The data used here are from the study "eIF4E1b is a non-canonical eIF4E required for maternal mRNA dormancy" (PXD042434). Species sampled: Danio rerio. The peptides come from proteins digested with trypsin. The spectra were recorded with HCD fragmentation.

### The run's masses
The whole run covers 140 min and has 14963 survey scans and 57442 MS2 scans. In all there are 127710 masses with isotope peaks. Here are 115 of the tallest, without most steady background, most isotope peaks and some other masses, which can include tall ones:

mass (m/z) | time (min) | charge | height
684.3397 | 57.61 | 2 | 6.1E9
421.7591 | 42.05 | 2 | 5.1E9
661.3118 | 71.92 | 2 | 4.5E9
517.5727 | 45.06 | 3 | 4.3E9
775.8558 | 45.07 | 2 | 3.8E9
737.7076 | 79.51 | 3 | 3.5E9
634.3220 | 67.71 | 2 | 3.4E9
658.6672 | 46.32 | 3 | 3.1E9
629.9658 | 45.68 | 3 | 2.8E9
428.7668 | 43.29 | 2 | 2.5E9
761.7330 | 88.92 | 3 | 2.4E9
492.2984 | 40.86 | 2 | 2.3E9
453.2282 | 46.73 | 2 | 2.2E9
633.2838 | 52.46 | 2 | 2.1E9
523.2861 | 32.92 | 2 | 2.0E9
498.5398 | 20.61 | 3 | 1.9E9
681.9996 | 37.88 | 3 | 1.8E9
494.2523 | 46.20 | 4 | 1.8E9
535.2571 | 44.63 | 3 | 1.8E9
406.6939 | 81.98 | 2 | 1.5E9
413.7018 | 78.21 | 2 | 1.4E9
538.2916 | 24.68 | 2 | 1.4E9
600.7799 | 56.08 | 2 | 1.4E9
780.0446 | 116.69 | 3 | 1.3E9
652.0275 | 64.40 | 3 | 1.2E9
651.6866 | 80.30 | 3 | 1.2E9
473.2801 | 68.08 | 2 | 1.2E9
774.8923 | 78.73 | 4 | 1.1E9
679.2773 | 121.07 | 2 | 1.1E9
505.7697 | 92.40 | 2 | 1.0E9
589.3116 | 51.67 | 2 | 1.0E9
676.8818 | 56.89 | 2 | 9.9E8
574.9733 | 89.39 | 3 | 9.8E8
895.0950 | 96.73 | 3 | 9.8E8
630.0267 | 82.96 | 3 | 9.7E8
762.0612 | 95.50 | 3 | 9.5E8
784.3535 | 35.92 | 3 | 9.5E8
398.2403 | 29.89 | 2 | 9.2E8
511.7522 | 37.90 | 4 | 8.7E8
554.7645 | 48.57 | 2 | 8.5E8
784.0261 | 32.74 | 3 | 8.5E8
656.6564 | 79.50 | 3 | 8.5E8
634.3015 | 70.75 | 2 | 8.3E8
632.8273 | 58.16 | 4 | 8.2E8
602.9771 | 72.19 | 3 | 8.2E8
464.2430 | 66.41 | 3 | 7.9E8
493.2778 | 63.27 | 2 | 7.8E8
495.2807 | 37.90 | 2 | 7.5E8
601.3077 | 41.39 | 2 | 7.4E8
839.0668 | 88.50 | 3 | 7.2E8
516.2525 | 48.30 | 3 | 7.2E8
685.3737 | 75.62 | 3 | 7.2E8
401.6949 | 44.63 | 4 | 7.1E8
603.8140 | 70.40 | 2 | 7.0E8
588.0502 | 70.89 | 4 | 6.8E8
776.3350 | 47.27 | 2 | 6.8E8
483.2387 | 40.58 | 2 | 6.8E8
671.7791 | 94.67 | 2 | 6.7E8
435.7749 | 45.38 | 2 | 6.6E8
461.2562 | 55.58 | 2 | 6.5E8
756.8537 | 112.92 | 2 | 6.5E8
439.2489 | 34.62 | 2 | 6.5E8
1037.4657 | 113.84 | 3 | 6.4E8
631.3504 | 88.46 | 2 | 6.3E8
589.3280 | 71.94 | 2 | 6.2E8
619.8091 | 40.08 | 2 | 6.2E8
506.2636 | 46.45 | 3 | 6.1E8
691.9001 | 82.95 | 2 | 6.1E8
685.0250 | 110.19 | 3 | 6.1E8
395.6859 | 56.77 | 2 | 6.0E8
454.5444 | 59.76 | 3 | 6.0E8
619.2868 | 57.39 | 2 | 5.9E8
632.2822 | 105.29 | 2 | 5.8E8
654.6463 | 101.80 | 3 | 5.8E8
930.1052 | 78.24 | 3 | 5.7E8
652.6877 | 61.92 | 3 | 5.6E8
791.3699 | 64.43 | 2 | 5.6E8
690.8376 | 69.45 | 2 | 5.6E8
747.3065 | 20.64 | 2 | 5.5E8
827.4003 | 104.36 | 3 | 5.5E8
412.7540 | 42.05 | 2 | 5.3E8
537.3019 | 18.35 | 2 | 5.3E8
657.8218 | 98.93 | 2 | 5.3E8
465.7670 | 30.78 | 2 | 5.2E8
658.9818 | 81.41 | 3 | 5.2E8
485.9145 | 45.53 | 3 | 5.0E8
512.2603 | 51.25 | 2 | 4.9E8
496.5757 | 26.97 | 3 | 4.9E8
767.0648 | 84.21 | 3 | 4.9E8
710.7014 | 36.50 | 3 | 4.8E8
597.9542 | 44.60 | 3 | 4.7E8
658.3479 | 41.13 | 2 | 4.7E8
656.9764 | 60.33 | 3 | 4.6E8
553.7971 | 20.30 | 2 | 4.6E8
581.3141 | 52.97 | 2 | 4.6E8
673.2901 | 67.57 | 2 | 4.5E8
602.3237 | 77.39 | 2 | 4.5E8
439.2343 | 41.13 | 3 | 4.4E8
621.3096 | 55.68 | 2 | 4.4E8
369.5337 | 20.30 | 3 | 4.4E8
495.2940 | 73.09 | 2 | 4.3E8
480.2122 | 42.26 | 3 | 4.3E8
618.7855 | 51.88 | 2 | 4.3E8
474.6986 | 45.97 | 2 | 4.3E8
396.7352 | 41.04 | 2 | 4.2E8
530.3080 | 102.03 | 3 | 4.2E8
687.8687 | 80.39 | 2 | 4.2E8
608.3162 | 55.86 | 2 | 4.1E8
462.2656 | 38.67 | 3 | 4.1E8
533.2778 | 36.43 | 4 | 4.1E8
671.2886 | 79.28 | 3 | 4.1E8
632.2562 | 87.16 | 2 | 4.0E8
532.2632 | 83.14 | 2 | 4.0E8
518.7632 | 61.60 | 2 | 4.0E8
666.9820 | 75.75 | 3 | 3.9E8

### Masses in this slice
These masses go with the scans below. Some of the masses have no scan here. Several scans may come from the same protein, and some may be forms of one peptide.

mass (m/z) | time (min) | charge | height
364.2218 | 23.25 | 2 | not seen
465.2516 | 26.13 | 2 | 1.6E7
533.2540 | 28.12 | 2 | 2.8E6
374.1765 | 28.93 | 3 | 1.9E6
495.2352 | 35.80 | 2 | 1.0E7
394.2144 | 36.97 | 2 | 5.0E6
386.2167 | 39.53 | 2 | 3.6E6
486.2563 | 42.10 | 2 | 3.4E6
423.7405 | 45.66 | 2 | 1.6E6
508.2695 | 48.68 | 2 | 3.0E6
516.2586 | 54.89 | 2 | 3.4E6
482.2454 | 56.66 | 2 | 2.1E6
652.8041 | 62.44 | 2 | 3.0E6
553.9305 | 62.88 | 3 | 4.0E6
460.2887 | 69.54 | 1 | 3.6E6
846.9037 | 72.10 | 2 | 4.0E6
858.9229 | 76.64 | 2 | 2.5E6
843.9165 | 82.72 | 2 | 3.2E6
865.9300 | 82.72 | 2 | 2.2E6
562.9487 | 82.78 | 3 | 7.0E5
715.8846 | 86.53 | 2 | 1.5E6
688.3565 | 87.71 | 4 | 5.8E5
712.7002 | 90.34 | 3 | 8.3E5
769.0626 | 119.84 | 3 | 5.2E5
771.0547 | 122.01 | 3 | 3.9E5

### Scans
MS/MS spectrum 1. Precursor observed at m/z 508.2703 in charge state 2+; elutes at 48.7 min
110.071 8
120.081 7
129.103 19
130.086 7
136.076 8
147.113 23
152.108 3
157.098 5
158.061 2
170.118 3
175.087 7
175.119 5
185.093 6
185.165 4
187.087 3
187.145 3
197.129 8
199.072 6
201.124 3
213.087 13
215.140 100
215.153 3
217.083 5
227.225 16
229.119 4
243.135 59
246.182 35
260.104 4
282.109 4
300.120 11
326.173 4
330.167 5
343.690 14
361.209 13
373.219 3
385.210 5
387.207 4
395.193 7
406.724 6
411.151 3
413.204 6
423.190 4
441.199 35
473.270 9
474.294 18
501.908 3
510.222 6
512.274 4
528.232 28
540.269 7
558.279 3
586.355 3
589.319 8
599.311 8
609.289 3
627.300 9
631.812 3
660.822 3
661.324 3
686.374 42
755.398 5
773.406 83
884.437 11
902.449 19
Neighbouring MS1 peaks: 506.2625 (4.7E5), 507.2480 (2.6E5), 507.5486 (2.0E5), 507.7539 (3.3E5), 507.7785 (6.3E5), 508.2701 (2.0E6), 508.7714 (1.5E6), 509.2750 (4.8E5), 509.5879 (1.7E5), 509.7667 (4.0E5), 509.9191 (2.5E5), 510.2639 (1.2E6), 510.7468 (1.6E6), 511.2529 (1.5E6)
Fragment annotation: 129.103 y1-H2O; 130.086 y1-NH3; 147.113 y1; 157.098 SP-CO internal; 185.093 SP internal; 199.072 ES-H2O internal; 201.124 DL-CO internal; 213.087 PD internal; 215.140 a2; 217.083 ES internal; 229.119 DL internal; 243.135 b2; 246.182 y2; 282.109 SPD-H2O internal; 300.120 SPD internal; 326.173 PDL internal; 330.167 b3; 343.690 y6++; 361.209 y3; 387.207 y7++; 413.204 SPDL internal; 441.199 PDLD internal; 474.294 y4; 540.269 PDLDV internal; 589.319 y5; 686.374 y6; 755.398 y7-H2O; 773.406 y7; 884.437 y8-H2O; 902.449 y8
Best candidate: LESPDLDVK (99%)
From: AHNAK nucleoprotein (ahnak, F1QZ50)

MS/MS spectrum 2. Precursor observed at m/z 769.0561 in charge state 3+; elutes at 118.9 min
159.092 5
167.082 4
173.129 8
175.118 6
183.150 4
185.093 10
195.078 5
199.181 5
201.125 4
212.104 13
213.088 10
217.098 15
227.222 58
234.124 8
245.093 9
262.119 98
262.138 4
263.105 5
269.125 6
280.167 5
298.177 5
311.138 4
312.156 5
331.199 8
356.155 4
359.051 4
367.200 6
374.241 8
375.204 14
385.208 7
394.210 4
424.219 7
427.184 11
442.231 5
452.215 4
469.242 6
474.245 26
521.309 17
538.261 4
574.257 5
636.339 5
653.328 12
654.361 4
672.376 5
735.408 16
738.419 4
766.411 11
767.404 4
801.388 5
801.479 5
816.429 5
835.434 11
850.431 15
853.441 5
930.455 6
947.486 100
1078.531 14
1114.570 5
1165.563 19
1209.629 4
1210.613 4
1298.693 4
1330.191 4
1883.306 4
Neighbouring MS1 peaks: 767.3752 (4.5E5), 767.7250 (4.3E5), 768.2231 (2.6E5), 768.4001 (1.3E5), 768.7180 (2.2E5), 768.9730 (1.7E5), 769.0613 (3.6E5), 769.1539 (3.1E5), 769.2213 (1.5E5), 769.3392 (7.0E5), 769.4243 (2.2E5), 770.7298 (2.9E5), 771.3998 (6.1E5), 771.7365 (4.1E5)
Fragment annotation: 167.082 PS-H2O internal; 173.129 SI-CO internal; 185.093 PS internal; 201.125 SI internal; 212.104 PN internal; 213.088 PD internal; 234.124 a2; 245.093 b2-NH3; 262.119 b2; 263.105 DF internal; 269.125 GPN internal; 280.167 IPS-H2O internal; 298.177 IPS internal; 312.156 PDV internal; 356.155 SGPN internal; 374.241 y3; 375.204 b3; 385.208 PSIS internal; 427.184 PDVD internal; 442.231 PSISG internal; 474.245 y8++; 521.309 y4; 574.257 PDVDF internal; 636.339 y5; 654.361 b6-H2O; 672.376 b6; 735.408 y6; 816.429 b8; 850.431 y7; 930.455 y8-NH3; 947.486 y8; 1078.531 y9; 1165.563 y10; 1209.629 b12-H2O; 1210.613 b12-NH3
Best candidate: FNIPSISGPNISMPDVDFNLK (99%)
From: AHNAK nucleoprotein (ahnak, F1QZ50)

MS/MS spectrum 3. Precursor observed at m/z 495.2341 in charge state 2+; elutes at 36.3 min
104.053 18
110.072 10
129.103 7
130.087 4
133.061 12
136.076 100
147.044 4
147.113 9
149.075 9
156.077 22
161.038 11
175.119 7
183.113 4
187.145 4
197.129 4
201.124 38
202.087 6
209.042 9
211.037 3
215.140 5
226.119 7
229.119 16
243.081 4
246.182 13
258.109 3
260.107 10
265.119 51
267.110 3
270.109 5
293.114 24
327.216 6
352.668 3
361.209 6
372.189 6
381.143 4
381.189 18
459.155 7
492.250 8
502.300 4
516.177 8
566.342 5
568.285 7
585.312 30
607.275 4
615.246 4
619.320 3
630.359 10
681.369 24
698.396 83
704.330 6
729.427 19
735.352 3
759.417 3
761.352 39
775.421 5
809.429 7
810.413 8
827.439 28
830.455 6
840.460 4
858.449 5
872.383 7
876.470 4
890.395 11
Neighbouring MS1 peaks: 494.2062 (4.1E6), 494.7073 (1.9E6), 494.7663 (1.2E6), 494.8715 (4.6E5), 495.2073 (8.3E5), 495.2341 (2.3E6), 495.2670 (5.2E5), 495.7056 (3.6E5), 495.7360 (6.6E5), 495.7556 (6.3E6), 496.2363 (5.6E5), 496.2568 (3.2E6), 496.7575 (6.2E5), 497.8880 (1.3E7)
Fragment annotation: 104.053 immonium M; 129.103 y1-H2O; 130.087 y1-NH3; 147.113 y1; 201.124 a2; 229.119 b2; 246.182 y2; 270.109 GPD internal; 352.668 y6++; 361.209 y3; 459.155 PDMD internal; 492.250 y4; 607.275 y5; 704.330 y6; 761.352 y7; 872.383 y8-H2O; 890.395 y8
Best candidate: VEGPDMDVK (99%)
From: AHNAK nucleoprotein (ahnak, F1QZ50)

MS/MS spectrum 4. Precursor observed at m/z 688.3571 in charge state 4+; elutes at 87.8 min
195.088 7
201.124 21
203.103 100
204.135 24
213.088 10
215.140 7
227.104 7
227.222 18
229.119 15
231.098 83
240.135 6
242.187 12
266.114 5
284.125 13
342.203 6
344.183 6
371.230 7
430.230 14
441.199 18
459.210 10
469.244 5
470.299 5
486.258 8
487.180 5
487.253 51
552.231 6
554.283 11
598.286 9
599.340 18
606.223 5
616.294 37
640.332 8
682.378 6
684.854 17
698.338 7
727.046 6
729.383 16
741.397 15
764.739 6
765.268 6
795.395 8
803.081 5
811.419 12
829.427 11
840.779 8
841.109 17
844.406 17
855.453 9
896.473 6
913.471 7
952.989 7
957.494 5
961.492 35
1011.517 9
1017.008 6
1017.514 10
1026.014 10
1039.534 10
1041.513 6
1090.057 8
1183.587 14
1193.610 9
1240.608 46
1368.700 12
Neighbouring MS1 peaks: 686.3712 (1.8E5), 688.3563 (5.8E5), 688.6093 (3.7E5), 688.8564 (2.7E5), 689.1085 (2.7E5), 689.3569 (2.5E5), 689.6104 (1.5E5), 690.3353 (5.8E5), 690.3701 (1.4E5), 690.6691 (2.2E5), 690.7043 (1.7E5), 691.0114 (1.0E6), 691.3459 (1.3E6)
Fragment annotation: 201.124 ID-CO internal; 203.103 a2; 204.135 y2; 213.088 b2-H2O; 227.104 EP internal; 229.119 ID internal; 231.098 b2; 242.187 IK internal; 266.114 GPE-H2O internal; 284.125 GPE internal; 342.203 IDI internal; 344.183 b3; 371.230 IKE internal; 430.230 y4; 441.199 b4-H2O; 459.210 b4; 469.244 y5-H2O; 470.299 IDIK internal; 486.258 DIKE internal; 487.253 y5; 554.283 b5-H2O; 598.286 y6-H2O; 616.294 y6; 682.378 b6-H2O; 684.854 y13++; 727.046 y20+++; 729.383 y7; 741.397 y14++; 764.739 y21+++; 803.081 y22+++; 811.419 b7-H2O; 829.427 b7; 840.779 y23+++; 841.109 y23+++ M+1; 844.406 y8; 855.453 y16++; 957.494 y9; 961.492 y18++; 1011.517 b18++; 1017.008 y19-H2O++; 1017.514 y19-H2O++ M+1; 1026.014 y19++; 1041.513 b9; 1090.057 y20++; 1183.587 y11; 1240.608 y12; 1368.700 y13
Best candidate: TEIDIKEPDLDIKGPELDIEGPEGK (99%)
From: AHNAK nucleoprotein (ahnak, F1QZ50)

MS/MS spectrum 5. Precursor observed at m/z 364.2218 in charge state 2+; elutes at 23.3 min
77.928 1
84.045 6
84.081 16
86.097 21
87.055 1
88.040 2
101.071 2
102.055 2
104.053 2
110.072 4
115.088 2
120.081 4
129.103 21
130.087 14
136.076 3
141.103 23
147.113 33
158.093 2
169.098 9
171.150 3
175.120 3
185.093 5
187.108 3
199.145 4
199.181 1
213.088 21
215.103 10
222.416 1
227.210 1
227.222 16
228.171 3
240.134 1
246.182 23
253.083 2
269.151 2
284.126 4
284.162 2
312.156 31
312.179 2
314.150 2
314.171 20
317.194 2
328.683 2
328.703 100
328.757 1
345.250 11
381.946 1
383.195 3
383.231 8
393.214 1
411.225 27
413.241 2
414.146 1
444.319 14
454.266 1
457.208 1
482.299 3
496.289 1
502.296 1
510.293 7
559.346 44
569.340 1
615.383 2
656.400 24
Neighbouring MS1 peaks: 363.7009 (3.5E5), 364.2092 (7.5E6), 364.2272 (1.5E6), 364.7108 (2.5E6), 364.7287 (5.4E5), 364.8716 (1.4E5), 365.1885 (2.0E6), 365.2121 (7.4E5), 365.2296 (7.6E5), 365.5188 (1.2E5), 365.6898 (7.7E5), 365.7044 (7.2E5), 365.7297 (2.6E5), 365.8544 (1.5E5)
Fragment annotation: 84.081 immonium K-NH3; 88.040 immonium D; 129.103 y1-H2O; 130.087 y1-NH3; 141.103 a2; 147.113 y1; 169.098 b2; 171.150 VV-CO internal; 185.093 PD-CO internal; 187.108 DV-CO internal; 199.145 VV internal; 213.088 PD internal; 215.103 DV internal; 228.171 y2-H2O; 246.182 y2; 284.126 b3; 312.156 PDV internal; 314.171 DVV internal; 328.703 y6++; 345.250 y3; 383.195 b4; 411.225 PDVV internal; 413.241 DVVV internal; 444.319 y4; 510.293 PDVVV internal; 559.346 y5; 656.400 y6
Best candidate: APDVVVK (99%)
From: AHNAK nucleoprotein (ahnak, F1QZ50)

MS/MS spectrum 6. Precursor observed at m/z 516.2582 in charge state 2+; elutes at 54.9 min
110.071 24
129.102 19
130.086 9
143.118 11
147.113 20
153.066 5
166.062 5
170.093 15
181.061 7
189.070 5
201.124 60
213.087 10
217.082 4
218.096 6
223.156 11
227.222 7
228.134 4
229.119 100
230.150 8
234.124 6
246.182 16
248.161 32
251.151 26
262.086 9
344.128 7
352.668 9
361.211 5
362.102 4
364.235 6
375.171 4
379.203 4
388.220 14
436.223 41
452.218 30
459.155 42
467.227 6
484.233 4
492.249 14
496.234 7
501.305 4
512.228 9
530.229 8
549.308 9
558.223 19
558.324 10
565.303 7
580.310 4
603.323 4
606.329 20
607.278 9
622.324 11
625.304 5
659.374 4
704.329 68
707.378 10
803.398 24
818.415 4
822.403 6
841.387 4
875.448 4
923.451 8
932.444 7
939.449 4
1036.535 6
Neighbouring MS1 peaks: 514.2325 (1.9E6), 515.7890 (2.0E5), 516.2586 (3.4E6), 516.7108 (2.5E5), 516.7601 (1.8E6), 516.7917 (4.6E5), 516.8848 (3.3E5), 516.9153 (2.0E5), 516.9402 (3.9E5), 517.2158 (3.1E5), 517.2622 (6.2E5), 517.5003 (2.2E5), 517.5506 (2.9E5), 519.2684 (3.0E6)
Fragment annotation: 129.102 y1-H2O; 130.086 y1-NH3; 147.113 y1; 201.124 a2; 229.119 b2; 246.182 y2; 344.128 PDM internal; 352.668 y6++; 361.211 y3; 362.102 DMD internal; 459.155 PDMD internal; 492.249 y4; 558.223 PDMDV internal; 607.278 y5; 704.329 y6; 803.398 y7; 932.444 y8
Best candidate: VEVPDMDVK (99%)
From: AHNAK nucleoprotein (ahnak, F1QZ50)
Apparently also in the isolation window: NM[Oxidation]LHITDTGIGMTK (3+), giving 248.161 y2; 262.086 b2; 375.171 b3; 379.203 y3; 436.223 y4; 512.228 b4; 549.308 y5; 606.329 y6; 707.378 y7; 822.403 y8; 841.387 b7; 923.451 y9; 1036.535 y10

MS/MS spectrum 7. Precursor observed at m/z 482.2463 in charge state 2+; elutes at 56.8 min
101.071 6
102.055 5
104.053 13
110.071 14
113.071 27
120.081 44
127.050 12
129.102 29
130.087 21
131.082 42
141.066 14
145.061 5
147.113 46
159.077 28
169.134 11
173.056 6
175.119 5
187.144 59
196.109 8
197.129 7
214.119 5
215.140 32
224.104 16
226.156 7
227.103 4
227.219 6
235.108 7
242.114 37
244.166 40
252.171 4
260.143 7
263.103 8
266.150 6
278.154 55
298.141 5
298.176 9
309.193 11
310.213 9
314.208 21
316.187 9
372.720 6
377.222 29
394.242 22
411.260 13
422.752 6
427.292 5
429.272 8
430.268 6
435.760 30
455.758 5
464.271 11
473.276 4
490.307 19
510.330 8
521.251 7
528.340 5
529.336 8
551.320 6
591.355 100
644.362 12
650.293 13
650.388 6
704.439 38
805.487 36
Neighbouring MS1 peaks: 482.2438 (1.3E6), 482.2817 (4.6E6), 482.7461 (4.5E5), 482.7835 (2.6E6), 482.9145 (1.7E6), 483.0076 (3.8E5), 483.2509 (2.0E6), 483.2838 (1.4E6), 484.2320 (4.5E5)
Fragment annotation: 120.081 immonium F; 129.102 y1-H2O; 130.087 y1-NH3; 145.061 a2; 147.113 y1; 173.056 b2; 226.156 y2-H2O; 244.166 y2; 430.268 y4; 529.336 y5; 644.362 y6
Best candidate: GDFDVSVPK (85%)
From: AHNAK nucleoprotein (ahnak, F1QZ50)

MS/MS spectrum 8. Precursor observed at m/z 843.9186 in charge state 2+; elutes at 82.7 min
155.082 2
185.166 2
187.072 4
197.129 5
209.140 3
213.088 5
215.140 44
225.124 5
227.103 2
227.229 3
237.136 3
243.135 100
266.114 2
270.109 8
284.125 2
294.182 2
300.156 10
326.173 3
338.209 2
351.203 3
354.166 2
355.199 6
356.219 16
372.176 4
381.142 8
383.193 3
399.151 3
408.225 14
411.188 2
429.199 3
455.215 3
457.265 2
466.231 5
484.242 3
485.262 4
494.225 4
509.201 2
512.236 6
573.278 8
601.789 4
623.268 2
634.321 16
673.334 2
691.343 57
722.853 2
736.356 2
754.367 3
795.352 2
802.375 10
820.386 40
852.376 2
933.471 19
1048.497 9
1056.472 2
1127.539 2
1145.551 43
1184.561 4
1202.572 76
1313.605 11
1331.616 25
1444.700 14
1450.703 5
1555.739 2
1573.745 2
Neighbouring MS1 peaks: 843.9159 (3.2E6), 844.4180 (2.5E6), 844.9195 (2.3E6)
Fragment annotation: 155.082 GP internal; 187.072 EG internal; 213.088 PD internal; 215.140 a2; 225.124 b2-H2O; 227.103 PE internal; 243.135 b2; 266.114 EGP-H2O internal; 270.109 GPD internal; 284.125 EGP internal; 294.182 y2; 300.156 LEG internal; 326.173 PDI internal; 338.209 b3-H2O; 351.203 y3; 354.166 ELE-H2O internal; 356.219 b3; 372.176 ELE internal; 383.193 GPDI internal; 399.151 EGPD internal; 408.225 y4; 429.199 ELEG internal; 455.215 PDIE internal; 457.265 a4; 485.262 b4; 512.236 PDIEG internal; 573.278 y11++; 601.789 y12++; 634.321 y6; 673.334 y7-H2O; 691.343 y7; 722.853 y14++; 736.356 b7-H2O; 754.367 b7; 802.375 y8-H2O; 820.386 y8; 933.471 y9; 1048.497 y10; 1127.539 y11-H2O; 1145.551 y11; 1184.561 y12-H2O; 1202.572 y12; 1313.605 y13-H2O; 1331.616 y13; 1444.700 y14; 1555.739 y15-H2O; 1573.745 y15
Best candidate: IELEGPDIEGPEGGFK (99%)
From: AHNAK nucleoprotein (ahnak, F1QZ50)

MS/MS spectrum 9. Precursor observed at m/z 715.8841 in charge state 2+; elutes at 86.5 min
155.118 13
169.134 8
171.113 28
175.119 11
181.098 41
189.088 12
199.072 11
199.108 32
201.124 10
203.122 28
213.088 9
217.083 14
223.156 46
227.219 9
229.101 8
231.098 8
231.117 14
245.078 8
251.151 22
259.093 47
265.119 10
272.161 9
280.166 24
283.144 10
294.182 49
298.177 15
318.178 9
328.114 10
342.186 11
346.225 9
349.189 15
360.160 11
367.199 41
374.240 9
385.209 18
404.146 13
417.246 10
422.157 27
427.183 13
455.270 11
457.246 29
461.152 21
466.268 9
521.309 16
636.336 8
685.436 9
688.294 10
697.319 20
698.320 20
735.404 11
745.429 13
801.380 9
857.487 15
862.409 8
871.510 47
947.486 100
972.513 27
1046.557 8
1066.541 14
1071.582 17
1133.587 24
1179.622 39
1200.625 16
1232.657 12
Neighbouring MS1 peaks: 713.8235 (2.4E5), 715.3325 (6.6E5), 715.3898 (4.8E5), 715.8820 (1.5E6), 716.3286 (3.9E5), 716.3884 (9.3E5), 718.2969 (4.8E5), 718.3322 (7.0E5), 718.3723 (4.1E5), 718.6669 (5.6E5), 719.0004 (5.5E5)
Fragment annotation: 171.113 a2; 181.098 b2-H2O; 199.108 b2; 280.166 b3-H2O; 298.177 b3; 367.199 b4-H2O; 374.240 y3; 385.209 b4; 427.183 PDVD internal; 466.268 b5-H2O; 521.309 y4; 636.336 y5; 688.294 PDVDFN internal; 735.404 y6; 947.486 y8; 1046.557 y9; 1133.587 y10; 1232.657 y11
Best candidate: PTVSVPDVDFNLK (99%)
From: AHNAK nucleoprotein (ahnak, F1QZ50)

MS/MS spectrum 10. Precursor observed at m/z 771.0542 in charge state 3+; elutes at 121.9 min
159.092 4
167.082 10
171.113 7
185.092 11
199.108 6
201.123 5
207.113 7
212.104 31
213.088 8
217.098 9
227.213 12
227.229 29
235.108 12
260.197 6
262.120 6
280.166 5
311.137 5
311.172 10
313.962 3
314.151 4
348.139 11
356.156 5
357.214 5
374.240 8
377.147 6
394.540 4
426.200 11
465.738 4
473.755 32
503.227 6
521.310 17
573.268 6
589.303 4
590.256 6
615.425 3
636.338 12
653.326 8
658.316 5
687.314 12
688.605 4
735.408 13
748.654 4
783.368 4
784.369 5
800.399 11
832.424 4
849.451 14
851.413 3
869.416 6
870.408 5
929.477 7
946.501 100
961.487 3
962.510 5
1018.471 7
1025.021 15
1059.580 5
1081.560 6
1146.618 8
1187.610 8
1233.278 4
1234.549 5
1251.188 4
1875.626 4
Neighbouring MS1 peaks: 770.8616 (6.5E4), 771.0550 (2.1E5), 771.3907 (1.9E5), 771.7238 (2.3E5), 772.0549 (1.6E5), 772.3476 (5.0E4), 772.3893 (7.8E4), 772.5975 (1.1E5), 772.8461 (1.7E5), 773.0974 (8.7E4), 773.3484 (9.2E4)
Fragment annotation: 167.082 PS-H2O internal; 185.092 PS internal; 201.123 SI internal; 207.113 a2; 212.104 PN internal; 217.098 b2-H2O; 235.108 b2; 260.197 y2; 262.120 NF internal; 311.172 PNV internal; 348.139 b3-H2O; 356.156 SGPN internal; 357.214 y3-NH3; 374.240 y3; 377.147 DFN internal; 426.200 PNVD internal; 473.755 y8++; 521.310 y4; 573.268 PNVDF internal; 636.338 y5; 687.314 PNVDFN internal; 735.408 y6; 832.424 y7-NH3; 849.451 y7; 929.477 y8-NH3; 946.501 y8; 1018.471 b10; 1059.580 y9; 1146.618 y10; 1234.549 b12-H2O
Best candidate: FSMPSISGPNFSLPNVDFNLK (99%)
From: AHNAK nucleoprotein (ahnak, F1QZ50)

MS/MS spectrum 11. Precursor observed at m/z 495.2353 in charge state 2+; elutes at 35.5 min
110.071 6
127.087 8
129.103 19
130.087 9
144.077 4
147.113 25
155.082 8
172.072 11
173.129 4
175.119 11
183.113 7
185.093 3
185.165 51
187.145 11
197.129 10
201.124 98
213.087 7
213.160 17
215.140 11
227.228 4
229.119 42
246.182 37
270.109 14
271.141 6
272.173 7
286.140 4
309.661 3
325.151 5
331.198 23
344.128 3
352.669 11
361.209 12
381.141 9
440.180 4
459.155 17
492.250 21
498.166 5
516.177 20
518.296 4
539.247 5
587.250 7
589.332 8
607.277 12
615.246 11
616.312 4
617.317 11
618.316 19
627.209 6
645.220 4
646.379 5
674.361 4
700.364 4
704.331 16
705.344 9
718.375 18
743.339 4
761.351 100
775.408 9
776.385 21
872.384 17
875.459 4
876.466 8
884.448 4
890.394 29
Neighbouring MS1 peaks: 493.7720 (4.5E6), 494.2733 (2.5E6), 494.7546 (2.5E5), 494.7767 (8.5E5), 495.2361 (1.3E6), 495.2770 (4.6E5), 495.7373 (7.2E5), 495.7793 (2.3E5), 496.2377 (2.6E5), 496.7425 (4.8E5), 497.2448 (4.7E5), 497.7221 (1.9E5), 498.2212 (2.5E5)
The same precursor as scan 3. Recurring here: scan 3's y2, y3, y4, y5, y6, y6++, y7 and y8.
Fragment annotation: 127.087 GP-CO internal; 129.103 y1-H2O; 130.087 y1-NH3; 147.113 y1; 155.082 GP internal; 185.093 PD-CO internal; 201.124 a2; 213.087 PD internal; 229.119 b2; 246.182 y2; 270.109 GPD internal; 286.140 b3; 344.128 PDM internal; 352.669 y6++; 361.209 y3; 459.155 PDMD internal; 492.250 y4; 607.277 y5; 704.331 y6; 743.339 y7-H2O; 761.351 y7; 872.384 y8-H2O; 890.394 y8
Best candidate: VEGPDMDVK (99%)
From: AHNAK nucleoprotein (ahnak, F1QZ50)
Apparently also in the isolation window: NGVEATLER (2+), giving 172.072 b2; 175.119 y1; 271.141 b3; 518.296 y4; 589.332 y5; 718.375 y6

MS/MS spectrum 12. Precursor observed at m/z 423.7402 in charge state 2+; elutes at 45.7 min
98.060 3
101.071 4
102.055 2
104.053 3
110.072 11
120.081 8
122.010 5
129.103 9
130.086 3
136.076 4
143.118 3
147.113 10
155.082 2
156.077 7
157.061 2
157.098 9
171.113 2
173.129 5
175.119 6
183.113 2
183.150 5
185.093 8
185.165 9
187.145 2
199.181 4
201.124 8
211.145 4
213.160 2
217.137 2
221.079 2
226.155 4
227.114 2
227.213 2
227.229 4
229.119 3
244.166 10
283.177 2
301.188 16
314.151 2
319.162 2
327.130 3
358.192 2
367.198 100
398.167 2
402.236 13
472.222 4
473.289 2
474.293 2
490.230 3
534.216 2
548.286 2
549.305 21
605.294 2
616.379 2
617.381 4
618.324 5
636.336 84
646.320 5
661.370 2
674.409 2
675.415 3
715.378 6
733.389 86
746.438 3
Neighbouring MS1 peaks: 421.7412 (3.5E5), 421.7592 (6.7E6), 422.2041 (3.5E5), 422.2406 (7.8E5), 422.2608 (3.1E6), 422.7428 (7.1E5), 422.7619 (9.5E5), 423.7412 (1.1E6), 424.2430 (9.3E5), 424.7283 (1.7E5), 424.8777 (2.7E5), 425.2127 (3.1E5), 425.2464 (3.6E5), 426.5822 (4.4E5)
Fragment annotation: 120.081 immonium F; 129.103 y1-H2O; 130.086 y1-NH3; 147.113 y1; 155.082 GP internal; 157.098 PS-CO internal; 183.150 a2; 185.093 PS internal; 211.145 b2; 226.155 y2-H2O; 244.166 y2; 283.177 y3-H2O; 301.188 y3; 358.192 y7-H2O++; 367.198 y7++; 402.236 y4; 490.230 PSFTG internal; 549.305 y5; 618.324 y6-H2O; 636.336 y6; 715.378 y7-H2O; 733.389 y7
Best candidate: IPSFTGPK (99%)
From: AHNAK nucleoprotein (ahnak, F1QZ50)

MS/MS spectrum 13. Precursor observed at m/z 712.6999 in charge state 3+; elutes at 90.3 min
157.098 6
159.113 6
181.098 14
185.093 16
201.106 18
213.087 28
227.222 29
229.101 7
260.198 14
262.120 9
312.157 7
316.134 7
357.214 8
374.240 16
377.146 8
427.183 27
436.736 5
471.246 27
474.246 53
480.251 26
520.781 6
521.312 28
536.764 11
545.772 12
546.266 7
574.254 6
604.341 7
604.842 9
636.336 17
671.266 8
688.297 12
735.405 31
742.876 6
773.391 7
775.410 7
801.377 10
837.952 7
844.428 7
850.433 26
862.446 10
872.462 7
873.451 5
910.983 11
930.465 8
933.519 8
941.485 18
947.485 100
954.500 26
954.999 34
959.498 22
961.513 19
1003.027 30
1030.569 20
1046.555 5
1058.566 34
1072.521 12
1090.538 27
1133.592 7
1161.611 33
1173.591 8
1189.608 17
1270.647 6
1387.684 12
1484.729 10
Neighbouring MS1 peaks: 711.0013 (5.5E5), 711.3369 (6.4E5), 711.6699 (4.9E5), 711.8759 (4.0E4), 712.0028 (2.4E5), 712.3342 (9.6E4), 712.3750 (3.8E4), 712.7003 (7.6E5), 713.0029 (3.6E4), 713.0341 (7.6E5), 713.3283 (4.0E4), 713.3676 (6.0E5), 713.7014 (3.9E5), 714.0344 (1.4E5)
Against scan 9, this peptide measures about 705.32 Da heavier. The peaks in common include scan 9's y3, y4, y5, y6, y8, y9 and y10. Shifted by that mass: scan 9's b4 to 1090.538 (b10 here).
Fragment annotation: 157.098 PS-CO internal; 185.093 PS internal; 201.106 a2; 213.087 PD internal; 229.101 b2; 260.198 y2; 262.120 FN internal; 312.157 VPD internal; 316.134 b3; 357.214 y3-NH3; 374.240 y3; 377.146 DFN internal; 427.183 PDVD internal; 474.246 y8++; 521.312 y4; 536.764 b10-H2O++; 545.772 b10++; 574.254 PDVDF internal; 636.336 y5; 688.297 PDVDFN internal; 735.405 y6; 850.433 y7; 910.983 y16++; 930.465 y8-NH3; 947.485 y8; 954.500 y17++; 954.999 y17++ M+1; 1003.027 y18++; 1046.555 y9; 1072.521 b10-H2O; 1090.538 b10; 1133.592 y10; 1161.611 a11; 1189.608 b11
Best candidate: MPSFSRPTVSVPDVDFNLK (99%)
From: AHNAK nucleoprotein (ahnak, F1QZ50)

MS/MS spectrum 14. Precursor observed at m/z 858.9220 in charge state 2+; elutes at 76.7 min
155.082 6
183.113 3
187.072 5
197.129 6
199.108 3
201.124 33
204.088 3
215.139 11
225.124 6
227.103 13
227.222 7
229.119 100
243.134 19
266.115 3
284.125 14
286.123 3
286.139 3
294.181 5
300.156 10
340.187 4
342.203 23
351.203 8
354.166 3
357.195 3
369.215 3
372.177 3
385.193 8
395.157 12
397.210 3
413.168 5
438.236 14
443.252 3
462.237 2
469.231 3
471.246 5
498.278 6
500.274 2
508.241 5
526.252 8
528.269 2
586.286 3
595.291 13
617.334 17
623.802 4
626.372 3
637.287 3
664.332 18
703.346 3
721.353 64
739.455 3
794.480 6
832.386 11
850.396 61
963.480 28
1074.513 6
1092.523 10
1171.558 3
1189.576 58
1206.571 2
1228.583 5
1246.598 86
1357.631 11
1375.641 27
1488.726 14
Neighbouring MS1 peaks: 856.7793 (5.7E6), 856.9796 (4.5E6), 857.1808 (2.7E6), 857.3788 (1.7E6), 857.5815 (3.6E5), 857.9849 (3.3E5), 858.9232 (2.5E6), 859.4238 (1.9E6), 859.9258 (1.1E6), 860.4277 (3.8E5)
Fragment annotation: 155.082 GP internal; 187.072 EG internal; 199.108 PE-CO internal; 201.124 a2; 215.139 EL-CO internal; 225.124 EL-H2O internal; 227.103 PE internal; 229.119 b2; 243.134 EL internal; 266.115 EGP-H2O internal; 284.125 EGP internal; 294.181 y2; 300.156 LEG internal; 340.187 PEI internal; 342.203 b3; 351.203 y3; 354.166 ELE-H2O internal; 372.177 ELE internal; 397.210 LEGP internal; 413.168 EGPE internal; 438.236 y4; 443.252 a4; 469.231 PEIE internal; 471.246 b4; 500.274 a5; 526.252 PEIEG internal; 528.269 b5; 586.286 y11-H2O++; 595.291 y11++; 623.802 y12++; 664.332 y6; 703.346 y7-H2O; 721.353 y7; 832.386 y8-H2O; 850.396 y8; 963.480 y9; 1074.513 y10-H2O; 1092.523 y10; 1171.558 y11-H2O; 1189.576 y11; 1228.583 y12-H2O; 1246.598 y12; 1357.631 y13-H2O; 1375.641 y13; 1488.726 y14
Best candidate: VELEGPEIEGPESGFK (99%)
From: AHNAK nucleoprotein (ahnak, F1QZ50)

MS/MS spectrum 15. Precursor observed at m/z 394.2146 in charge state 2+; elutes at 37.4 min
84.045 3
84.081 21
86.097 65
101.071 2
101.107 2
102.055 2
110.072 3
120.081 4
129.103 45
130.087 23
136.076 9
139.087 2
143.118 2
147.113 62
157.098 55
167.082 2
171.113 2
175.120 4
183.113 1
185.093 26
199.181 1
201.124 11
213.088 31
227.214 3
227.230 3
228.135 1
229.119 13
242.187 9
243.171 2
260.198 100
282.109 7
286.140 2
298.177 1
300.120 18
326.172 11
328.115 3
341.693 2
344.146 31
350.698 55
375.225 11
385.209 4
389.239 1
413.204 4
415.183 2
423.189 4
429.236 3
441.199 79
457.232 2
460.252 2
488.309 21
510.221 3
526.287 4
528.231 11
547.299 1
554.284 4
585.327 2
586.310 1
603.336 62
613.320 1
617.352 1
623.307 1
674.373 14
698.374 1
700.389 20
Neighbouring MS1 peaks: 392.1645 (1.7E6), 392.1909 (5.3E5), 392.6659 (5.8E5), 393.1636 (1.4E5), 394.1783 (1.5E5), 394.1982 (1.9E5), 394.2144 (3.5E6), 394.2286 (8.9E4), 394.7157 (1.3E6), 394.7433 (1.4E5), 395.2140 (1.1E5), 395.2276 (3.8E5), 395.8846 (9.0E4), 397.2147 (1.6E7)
Fragment annotation: 84.081 immonium K-NH3; 86.097 immonium L/I; 101.107 immonium K; 129.103 y1-H2O; 130.087 y1-NH3; 147.113 y1; 157.098 a2; 167.082 b2-H2O; 185.093 b2; 201.124 DL-CO internal; 213.088 PD internal; 229.119 DL internal; 242.187 y2-H2O; 243.171 y2-NH3; 260.198 y2; 282.109 b3-H2O; 300.120 b3; 326.172 PDL internal; 341.693 y6-H2O++; 344.146 DLD internal; 350.698 y6++; 375.225 y3; 385.209 parent-H2O++; 413.204 b4; 441.199 PDLD internal; 457.232 DLDL internal; 488.309 y4; 510.221 b5-H2O; 528.231 b5; 554.284 PDLDL internal; 585.327 y5-H2O; 586.310 y5-NH3; 603.336 y5; 623.307 b6-H2O; 700.389 y6
Best candidate: SPDLDLK (50%); or SPDLDIK (50%)
The I/L forms fit the peaks equally well.
From: AHNAK nucleoprotein (ahnak, F1QZ50)

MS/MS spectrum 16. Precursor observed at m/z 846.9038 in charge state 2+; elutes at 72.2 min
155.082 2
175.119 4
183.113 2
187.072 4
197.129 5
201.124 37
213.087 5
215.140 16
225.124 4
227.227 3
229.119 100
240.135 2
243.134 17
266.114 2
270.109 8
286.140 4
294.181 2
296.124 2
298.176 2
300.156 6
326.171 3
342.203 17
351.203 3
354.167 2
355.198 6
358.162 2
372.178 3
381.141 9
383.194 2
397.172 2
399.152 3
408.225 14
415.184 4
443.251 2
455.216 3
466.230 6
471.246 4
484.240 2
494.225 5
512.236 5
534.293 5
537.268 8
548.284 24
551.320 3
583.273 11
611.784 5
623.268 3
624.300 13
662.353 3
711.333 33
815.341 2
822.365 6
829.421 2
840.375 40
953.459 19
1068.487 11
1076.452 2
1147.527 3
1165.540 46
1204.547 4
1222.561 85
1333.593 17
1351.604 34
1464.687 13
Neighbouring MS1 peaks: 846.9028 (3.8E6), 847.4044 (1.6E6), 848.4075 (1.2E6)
Fragment annotation: 155.082 GP internal; 187.072 EG internal; 201.124 a2; 213.087 PD internal; 215.140 EI-CO internal; 225.124 EI-H2O internal; 229.119 b2; 243.134 EI internal; 270.109 GPD internal; 294.181 y2; 300.156 IEG internal; 326.171 PDI internal; 342.203 b3; 351.203 y3; 354.167 EIE-H2O internal; 358.162 DIE internal; 372.178 EIE internal; 383.194 GPDI internal; 399.152 EGPD internal; 408.225 y4; 443.251 a4; 455.216 PDIE internal; 471.246 b4; 537.268 y5; 583.273 y11++; 611.784 y12++; 624.300 y6; 711.333 y7; 822.365 y8-H2O; 840.375 y8; 953.459 y9; 1068.487 y10; 1147.527 y11-H2O; 1165.540 y11; 1204.547 y12-H2O; 1222.561 y12; 1333.593 y13-H2O; 1351.604 y13; 1464.687 y14
Best candidate: VEIEGPDIESSEGGFK (99%)
From: AHNAK nucleoprotein (ahnak, F1QZ50)

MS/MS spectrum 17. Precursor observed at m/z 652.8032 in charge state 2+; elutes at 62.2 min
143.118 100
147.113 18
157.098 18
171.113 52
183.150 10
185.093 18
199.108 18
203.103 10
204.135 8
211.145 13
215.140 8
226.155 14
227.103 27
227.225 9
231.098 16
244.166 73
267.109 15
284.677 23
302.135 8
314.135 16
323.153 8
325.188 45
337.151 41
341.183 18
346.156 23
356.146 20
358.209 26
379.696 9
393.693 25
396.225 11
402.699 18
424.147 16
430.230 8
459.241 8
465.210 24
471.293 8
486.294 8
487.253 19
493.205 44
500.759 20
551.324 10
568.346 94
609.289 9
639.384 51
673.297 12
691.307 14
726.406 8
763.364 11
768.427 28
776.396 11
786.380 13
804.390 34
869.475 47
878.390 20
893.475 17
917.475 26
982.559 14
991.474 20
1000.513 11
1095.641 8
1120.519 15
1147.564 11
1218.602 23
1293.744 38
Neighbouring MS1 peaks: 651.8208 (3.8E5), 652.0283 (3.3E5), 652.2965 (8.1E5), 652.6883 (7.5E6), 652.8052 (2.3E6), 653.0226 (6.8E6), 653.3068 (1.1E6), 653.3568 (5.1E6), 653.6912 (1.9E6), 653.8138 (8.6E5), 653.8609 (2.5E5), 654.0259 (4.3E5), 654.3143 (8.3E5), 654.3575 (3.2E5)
Fragment annotation: 147.113 y1; 157.098 a2; 185.093 b2; 204.135 y2; 314.135 b3; 430.230 y4; 487.253 y5; 609.289 y11++; 763.364 y7; 878.390 y8; 991.474 y9; 1120.519 y10
Best candidate: SPELDFEGPEGK (90%)
From: AHNAK nucleoprotein (ahnak, F1QZ50)
Apparently also in the isolation window: VAPEEHPTLLTEAPLNPK (3+), giving 171.113 b2; 244.166 y2; 358.209 y3; 471.293 y4; 568.346 y5; 639.384 y6; 768.427 y7; 869.475 y8; 982.559 y9; 1095.641 y10; 1293.744 y12

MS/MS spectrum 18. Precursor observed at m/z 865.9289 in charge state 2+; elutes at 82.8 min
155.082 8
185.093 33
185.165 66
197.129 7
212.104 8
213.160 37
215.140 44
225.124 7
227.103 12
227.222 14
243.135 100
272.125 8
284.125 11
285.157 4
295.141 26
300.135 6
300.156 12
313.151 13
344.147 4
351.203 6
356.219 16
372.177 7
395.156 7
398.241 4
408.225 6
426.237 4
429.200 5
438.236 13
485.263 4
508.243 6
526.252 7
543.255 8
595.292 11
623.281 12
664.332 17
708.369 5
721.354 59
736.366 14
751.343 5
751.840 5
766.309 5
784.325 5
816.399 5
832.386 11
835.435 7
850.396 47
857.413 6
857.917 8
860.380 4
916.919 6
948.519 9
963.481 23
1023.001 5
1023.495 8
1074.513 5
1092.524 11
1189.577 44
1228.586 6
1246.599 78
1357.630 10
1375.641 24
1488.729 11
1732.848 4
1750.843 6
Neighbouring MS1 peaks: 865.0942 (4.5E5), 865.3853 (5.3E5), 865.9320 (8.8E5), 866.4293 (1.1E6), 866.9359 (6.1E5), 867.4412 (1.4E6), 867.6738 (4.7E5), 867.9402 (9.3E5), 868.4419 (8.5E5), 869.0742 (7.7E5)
Fragment annotation: 155.082 GP internal; 215.140 a2; 225.124 b2-H2O; 227.103 PE internal; 243.135 b2; 284.125 EGP internal; 300.156 LEG internal; 351.203 y3; 356.219 b3; 372.177 ELE internal; 429.200 ELEG internal; 438.236 y4; 485.263 b4; 526.252 PEIEG internal; 595.292 y11++; 664.332 y6; 721.354 y7; 832.386 y8-H2O; 850.396 y8; 857.413 parent-NH3++; 857.917 parent-NH3++ M+1; 963.481 y9; 1074.513 y10-H2O; 1092.524 y10; 1189.577 y11; 1228.586 y12-H2O; 1246.599 y12; 1357.630 y13-H2O; 1375.641 y13; 1488.729 y14
Best candidate: LELEGPEIEGPESGFK (99%)
From: AHNAK nucleoprotein (ahnak, F1QZ50)

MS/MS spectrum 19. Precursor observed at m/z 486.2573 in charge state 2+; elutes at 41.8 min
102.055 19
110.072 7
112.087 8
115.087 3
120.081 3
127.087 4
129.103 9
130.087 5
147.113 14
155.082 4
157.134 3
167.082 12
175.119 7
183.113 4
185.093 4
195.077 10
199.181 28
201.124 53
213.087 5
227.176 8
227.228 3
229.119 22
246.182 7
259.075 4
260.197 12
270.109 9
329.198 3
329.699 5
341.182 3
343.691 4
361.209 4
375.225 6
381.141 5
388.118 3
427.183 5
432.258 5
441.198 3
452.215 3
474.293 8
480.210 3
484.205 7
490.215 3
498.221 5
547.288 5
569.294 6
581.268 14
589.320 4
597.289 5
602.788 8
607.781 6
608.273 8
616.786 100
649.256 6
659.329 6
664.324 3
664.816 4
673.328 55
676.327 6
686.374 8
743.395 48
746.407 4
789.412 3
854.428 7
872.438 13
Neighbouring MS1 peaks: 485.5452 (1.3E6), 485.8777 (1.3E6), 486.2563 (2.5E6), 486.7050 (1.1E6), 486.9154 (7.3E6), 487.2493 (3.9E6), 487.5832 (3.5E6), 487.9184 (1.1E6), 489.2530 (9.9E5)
Fragment annotation: 102.055 immonium E; 129.103 y1-H2O; 130.087 y1-NH3; 147.113 y1; 201.124 a2; 229.119 b2; 260.197 y2; 270.109 GPD internal; 343.691 y6++; 375.225 y3; 427.183 PDVD internal; 474.293 y4; 480.210 b5-H2O; 498.221 b5; 569.294 a6; 589.320 y5; 597.289 b6; 686.374 y6; 743.395 y7; 854.428 y8-H2O; 872.438 y8
Best candidate: VEGPDVDIK (99%)
From: AHNAK nucleoprotein (ahnak, F1QZ50)
Apparently also in the isolation window: EM[Oxidation]EMELEDERK (3+), giving 432.258 y3; 547.288 y4; 676.327 y5; 789.412 y6

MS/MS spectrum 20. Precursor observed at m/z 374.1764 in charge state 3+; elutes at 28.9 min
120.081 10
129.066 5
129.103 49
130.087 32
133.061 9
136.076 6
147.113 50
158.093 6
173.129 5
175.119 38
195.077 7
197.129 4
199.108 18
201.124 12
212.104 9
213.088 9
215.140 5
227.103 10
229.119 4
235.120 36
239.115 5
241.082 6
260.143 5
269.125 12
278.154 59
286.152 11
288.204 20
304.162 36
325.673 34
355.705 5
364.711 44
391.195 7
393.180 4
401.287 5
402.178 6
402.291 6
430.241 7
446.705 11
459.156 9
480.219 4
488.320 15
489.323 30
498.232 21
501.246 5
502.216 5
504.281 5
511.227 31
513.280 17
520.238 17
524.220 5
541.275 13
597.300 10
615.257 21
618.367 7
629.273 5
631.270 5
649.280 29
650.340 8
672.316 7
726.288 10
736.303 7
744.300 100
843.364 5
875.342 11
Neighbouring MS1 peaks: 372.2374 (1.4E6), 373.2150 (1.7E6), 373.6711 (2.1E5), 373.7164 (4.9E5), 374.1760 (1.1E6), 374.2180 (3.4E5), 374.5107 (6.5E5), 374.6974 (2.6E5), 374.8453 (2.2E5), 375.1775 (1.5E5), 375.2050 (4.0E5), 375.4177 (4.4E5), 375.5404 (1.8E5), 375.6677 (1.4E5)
Fragment annotation: 129.103 y1-H2O; 130.087 y1-NH3; 147.113 y1; 201.124 a2; 229.119 b2; 260.143 y2-H2O; 278.154 y2; 393.180 y3; 446.705 y7++; 459.156 PDMD internal; 498.232 ERPD internal; 511.227 y8++; 524.220 y4; 597.300 b5; 736.303 y6; 843.364 b7
Best candidate: VERPDMDMK (99%)
From: AHNAK nucleoprotein (ahnak, F1QZ50)

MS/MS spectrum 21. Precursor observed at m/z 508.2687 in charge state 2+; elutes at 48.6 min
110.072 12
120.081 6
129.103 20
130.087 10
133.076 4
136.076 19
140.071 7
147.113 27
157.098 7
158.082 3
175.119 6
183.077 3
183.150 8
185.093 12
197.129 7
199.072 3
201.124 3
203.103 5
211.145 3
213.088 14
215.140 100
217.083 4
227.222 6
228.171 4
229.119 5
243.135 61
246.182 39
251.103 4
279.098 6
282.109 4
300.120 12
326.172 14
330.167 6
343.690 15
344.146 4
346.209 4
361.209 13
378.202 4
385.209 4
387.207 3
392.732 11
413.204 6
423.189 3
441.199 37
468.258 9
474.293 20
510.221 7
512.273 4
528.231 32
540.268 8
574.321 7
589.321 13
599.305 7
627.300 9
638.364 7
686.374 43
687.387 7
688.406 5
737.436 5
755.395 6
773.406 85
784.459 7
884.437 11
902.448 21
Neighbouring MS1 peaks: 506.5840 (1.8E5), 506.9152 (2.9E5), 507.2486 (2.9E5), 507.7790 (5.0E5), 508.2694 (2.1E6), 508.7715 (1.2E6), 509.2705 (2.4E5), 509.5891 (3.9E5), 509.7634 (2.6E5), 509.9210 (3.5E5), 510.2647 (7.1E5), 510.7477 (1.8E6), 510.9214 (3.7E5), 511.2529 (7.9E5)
The same precursor as scan 1 and at about the same time. The peaks in common include scan 1's y3, y4, y5, y6, y6++, y7, y7++ and y8.
Fragment annotation: 129.103 y1-H2O; 130.087 y1-NH3; 147.113 y1; 157.098 SP-CO internal; 185.093 SP internal; 199.072 ES-H2O internal; 201.124 DL-CO internal; 213.088 PD internal; 215.140 a2; 217.083 ES internal; 228.171 y2-H2O; 229.119 DL internal; 243.135 b2; 246.182 y2; 282.109 SPD-H2O internal; 300.120 SPD internal; 326.172 PDL internal; 330.167 b3; 343.690 y6++; 344.146 DLD internal; 361.209 y3; 378.202 y7-H2O++; 387.207 y7++; 413.204 SPDL internal; 441.199 PDLD internal; 474.293 y4; 540.268 PDLDV internal; 589.321 y5; 686.374 y6; 755.395 y7-H2O; 773.406 y7; 884.437 y8-H2O; 902.448 y8
Best candidate: LESPDLDVK (99%)
From: AHNAK nucleoprotein (ahnak, F1QZ50)

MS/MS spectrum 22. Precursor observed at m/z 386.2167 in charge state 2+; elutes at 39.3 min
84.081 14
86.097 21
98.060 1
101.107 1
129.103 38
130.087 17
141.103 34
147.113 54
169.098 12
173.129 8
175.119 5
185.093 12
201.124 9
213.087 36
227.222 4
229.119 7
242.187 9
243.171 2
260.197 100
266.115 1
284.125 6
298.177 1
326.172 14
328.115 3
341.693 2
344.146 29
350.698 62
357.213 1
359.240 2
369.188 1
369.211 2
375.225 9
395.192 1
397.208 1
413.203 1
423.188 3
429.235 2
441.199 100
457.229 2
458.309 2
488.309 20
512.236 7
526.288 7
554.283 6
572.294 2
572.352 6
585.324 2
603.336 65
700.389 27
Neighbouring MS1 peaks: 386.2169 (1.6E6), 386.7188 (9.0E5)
Fragment annotation: 84.081 immonium K-NH3; 86.097 immonium L/I; 101.107 immonium K; 129.103 y1-H2O; 130.087 y1-NH3; 141.103 a2; 147.113 y1; 169.098 b2; 185.093 PD-CO internal; 201.124 DL-CO internal; 213.087 PD internal; 229.119 DL internal; 242.187 y2-H2O; 243.171 y2-NH3; 260.197 y2; 266.115 b3-H2O; 284.125 b3; 326.172 PDL internal; 341.693 y6-H2O++; 344.146 DLD internal; 350.698 y6++; 357.213 y3-H2O; 369.211 a4; 375.225 y3; 397.208 b4; 441.199 PDLD internal; 457.229 DLDI internal; 488.309 y4; 512.236 b5; 554.283 PDLDI internal; 585.324 y5-H2O; 603.336 y5; 700.389 y6
Best candidate: APDLDIK (99%)
From: AHNAK nucleoprotein (ahnak, F1QZ50)

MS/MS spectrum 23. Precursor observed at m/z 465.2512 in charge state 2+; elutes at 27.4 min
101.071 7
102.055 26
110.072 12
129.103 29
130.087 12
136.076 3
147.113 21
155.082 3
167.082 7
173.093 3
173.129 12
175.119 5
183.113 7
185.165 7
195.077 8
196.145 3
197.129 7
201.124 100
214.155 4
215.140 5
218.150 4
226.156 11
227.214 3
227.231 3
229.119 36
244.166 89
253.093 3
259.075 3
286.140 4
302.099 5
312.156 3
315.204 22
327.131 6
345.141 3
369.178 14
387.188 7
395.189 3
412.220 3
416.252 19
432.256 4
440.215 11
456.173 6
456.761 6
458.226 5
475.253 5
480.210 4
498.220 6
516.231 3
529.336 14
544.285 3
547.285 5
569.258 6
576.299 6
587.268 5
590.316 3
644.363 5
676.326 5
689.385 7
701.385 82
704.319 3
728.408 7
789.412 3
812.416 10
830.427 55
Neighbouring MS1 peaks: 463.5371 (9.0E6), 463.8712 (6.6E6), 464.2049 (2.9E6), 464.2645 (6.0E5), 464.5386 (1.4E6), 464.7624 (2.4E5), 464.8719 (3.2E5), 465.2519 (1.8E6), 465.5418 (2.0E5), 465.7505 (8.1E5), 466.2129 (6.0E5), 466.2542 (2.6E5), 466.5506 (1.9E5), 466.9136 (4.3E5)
Fragment annotation: 102.055 immonium E; 129.103 y1-H2O; 130.087 y1-NH3; 147.113 y1; 155.082 TA-H2O internal; 173.093 TA internal; 197.129 IT-H2O internal; 201.124 a2; 215.140 IT internal; 226.156 y2-H2O; 229.119 b2; 244.166 y2; 286.140 b3; 302.099 EGD internal; 315.204 y3; 387.188 GDIT internal; 416.252 y4; 529.336 y5; 644.363 y6; 701.385 y7; 812.416 y8-H2O; 830.427 y8
Best candidate: VEGDITAPK (99%)
From: AHNAK nucleoprotein (ahnak, F1QZ50)

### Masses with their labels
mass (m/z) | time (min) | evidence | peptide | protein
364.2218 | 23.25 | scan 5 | APDVVVK | ahnak
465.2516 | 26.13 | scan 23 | VEGDITAPK | ahnak
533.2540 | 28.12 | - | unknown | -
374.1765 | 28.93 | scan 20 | VERPDMDMK | ahnak
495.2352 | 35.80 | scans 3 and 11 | VEGPDMDVK | ahnak
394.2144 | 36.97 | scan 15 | SPDLDLK (I or L uncertain) | ahnak
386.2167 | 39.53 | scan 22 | APDLDIK | ahnak
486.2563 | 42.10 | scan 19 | VEGPDVDIK | ahnak
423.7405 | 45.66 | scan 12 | IPSFTGPK | ahnak
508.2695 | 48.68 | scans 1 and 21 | LESPDLDVK | ahnak
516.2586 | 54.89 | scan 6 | VEVPDMDVK | ahnak
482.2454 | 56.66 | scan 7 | GDFDVSVPK | ahnak
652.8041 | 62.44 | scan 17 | SPELDFEGPEGK | ahnak
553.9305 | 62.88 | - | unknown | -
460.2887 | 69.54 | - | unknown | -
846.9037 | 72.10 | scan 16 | VEIEGPDIESSEGGFK | ahnak
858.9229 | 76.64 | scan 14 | VELEGPEIEGPESGFK | ahnak
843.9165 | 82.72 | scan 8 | IELEGPDIEGPEGGFK | ahnak
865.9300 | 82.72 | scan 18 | LELEGPEIEGPESGFK | ahnak
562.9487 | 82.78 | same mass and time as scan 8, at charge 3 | IELEGPDIEGPEGGFK | ahnak
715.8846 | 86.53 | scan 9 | PTVSVPDVDFNLK | ahnak
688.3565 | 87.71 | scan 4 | TEIDIKEPDLDIKGPELDIEGPEGK | ahnak
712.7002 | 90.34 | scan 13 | MPSFSRPTVSVPDVDFNLK | ahnak
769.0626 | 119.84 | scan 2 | FNIPSISGPNISMPDVDFNLK | ahnak
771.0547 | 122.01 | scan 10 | FSMPSISGPNFSLPNVDFNLK | ahnak

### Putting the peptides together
- Scans 1, 2, 3, 4, 5, 6, 7, 8, 9, 10, 11, 12, 13, 14, 15, 16, 17, 18, 19, 20, 21, 22 and 23: 21 peptides of AHNAK nucleoprotein (ahnak, F1QZ50). These scans cover residues 2560-2566, 2618-2626, 2977-2992, 3008-3016, 3026-3032, 3212-3223, 3301-3309, 3383-3389, 3407-3427, 3449-3464, 3492-3516, 3524-3542, 3597-3605, 3665-3673, 3748-3763, 3779-3787, 3823-3830, 3886-3906, 3930-3945 and 3961-3969 of its 6417 residues.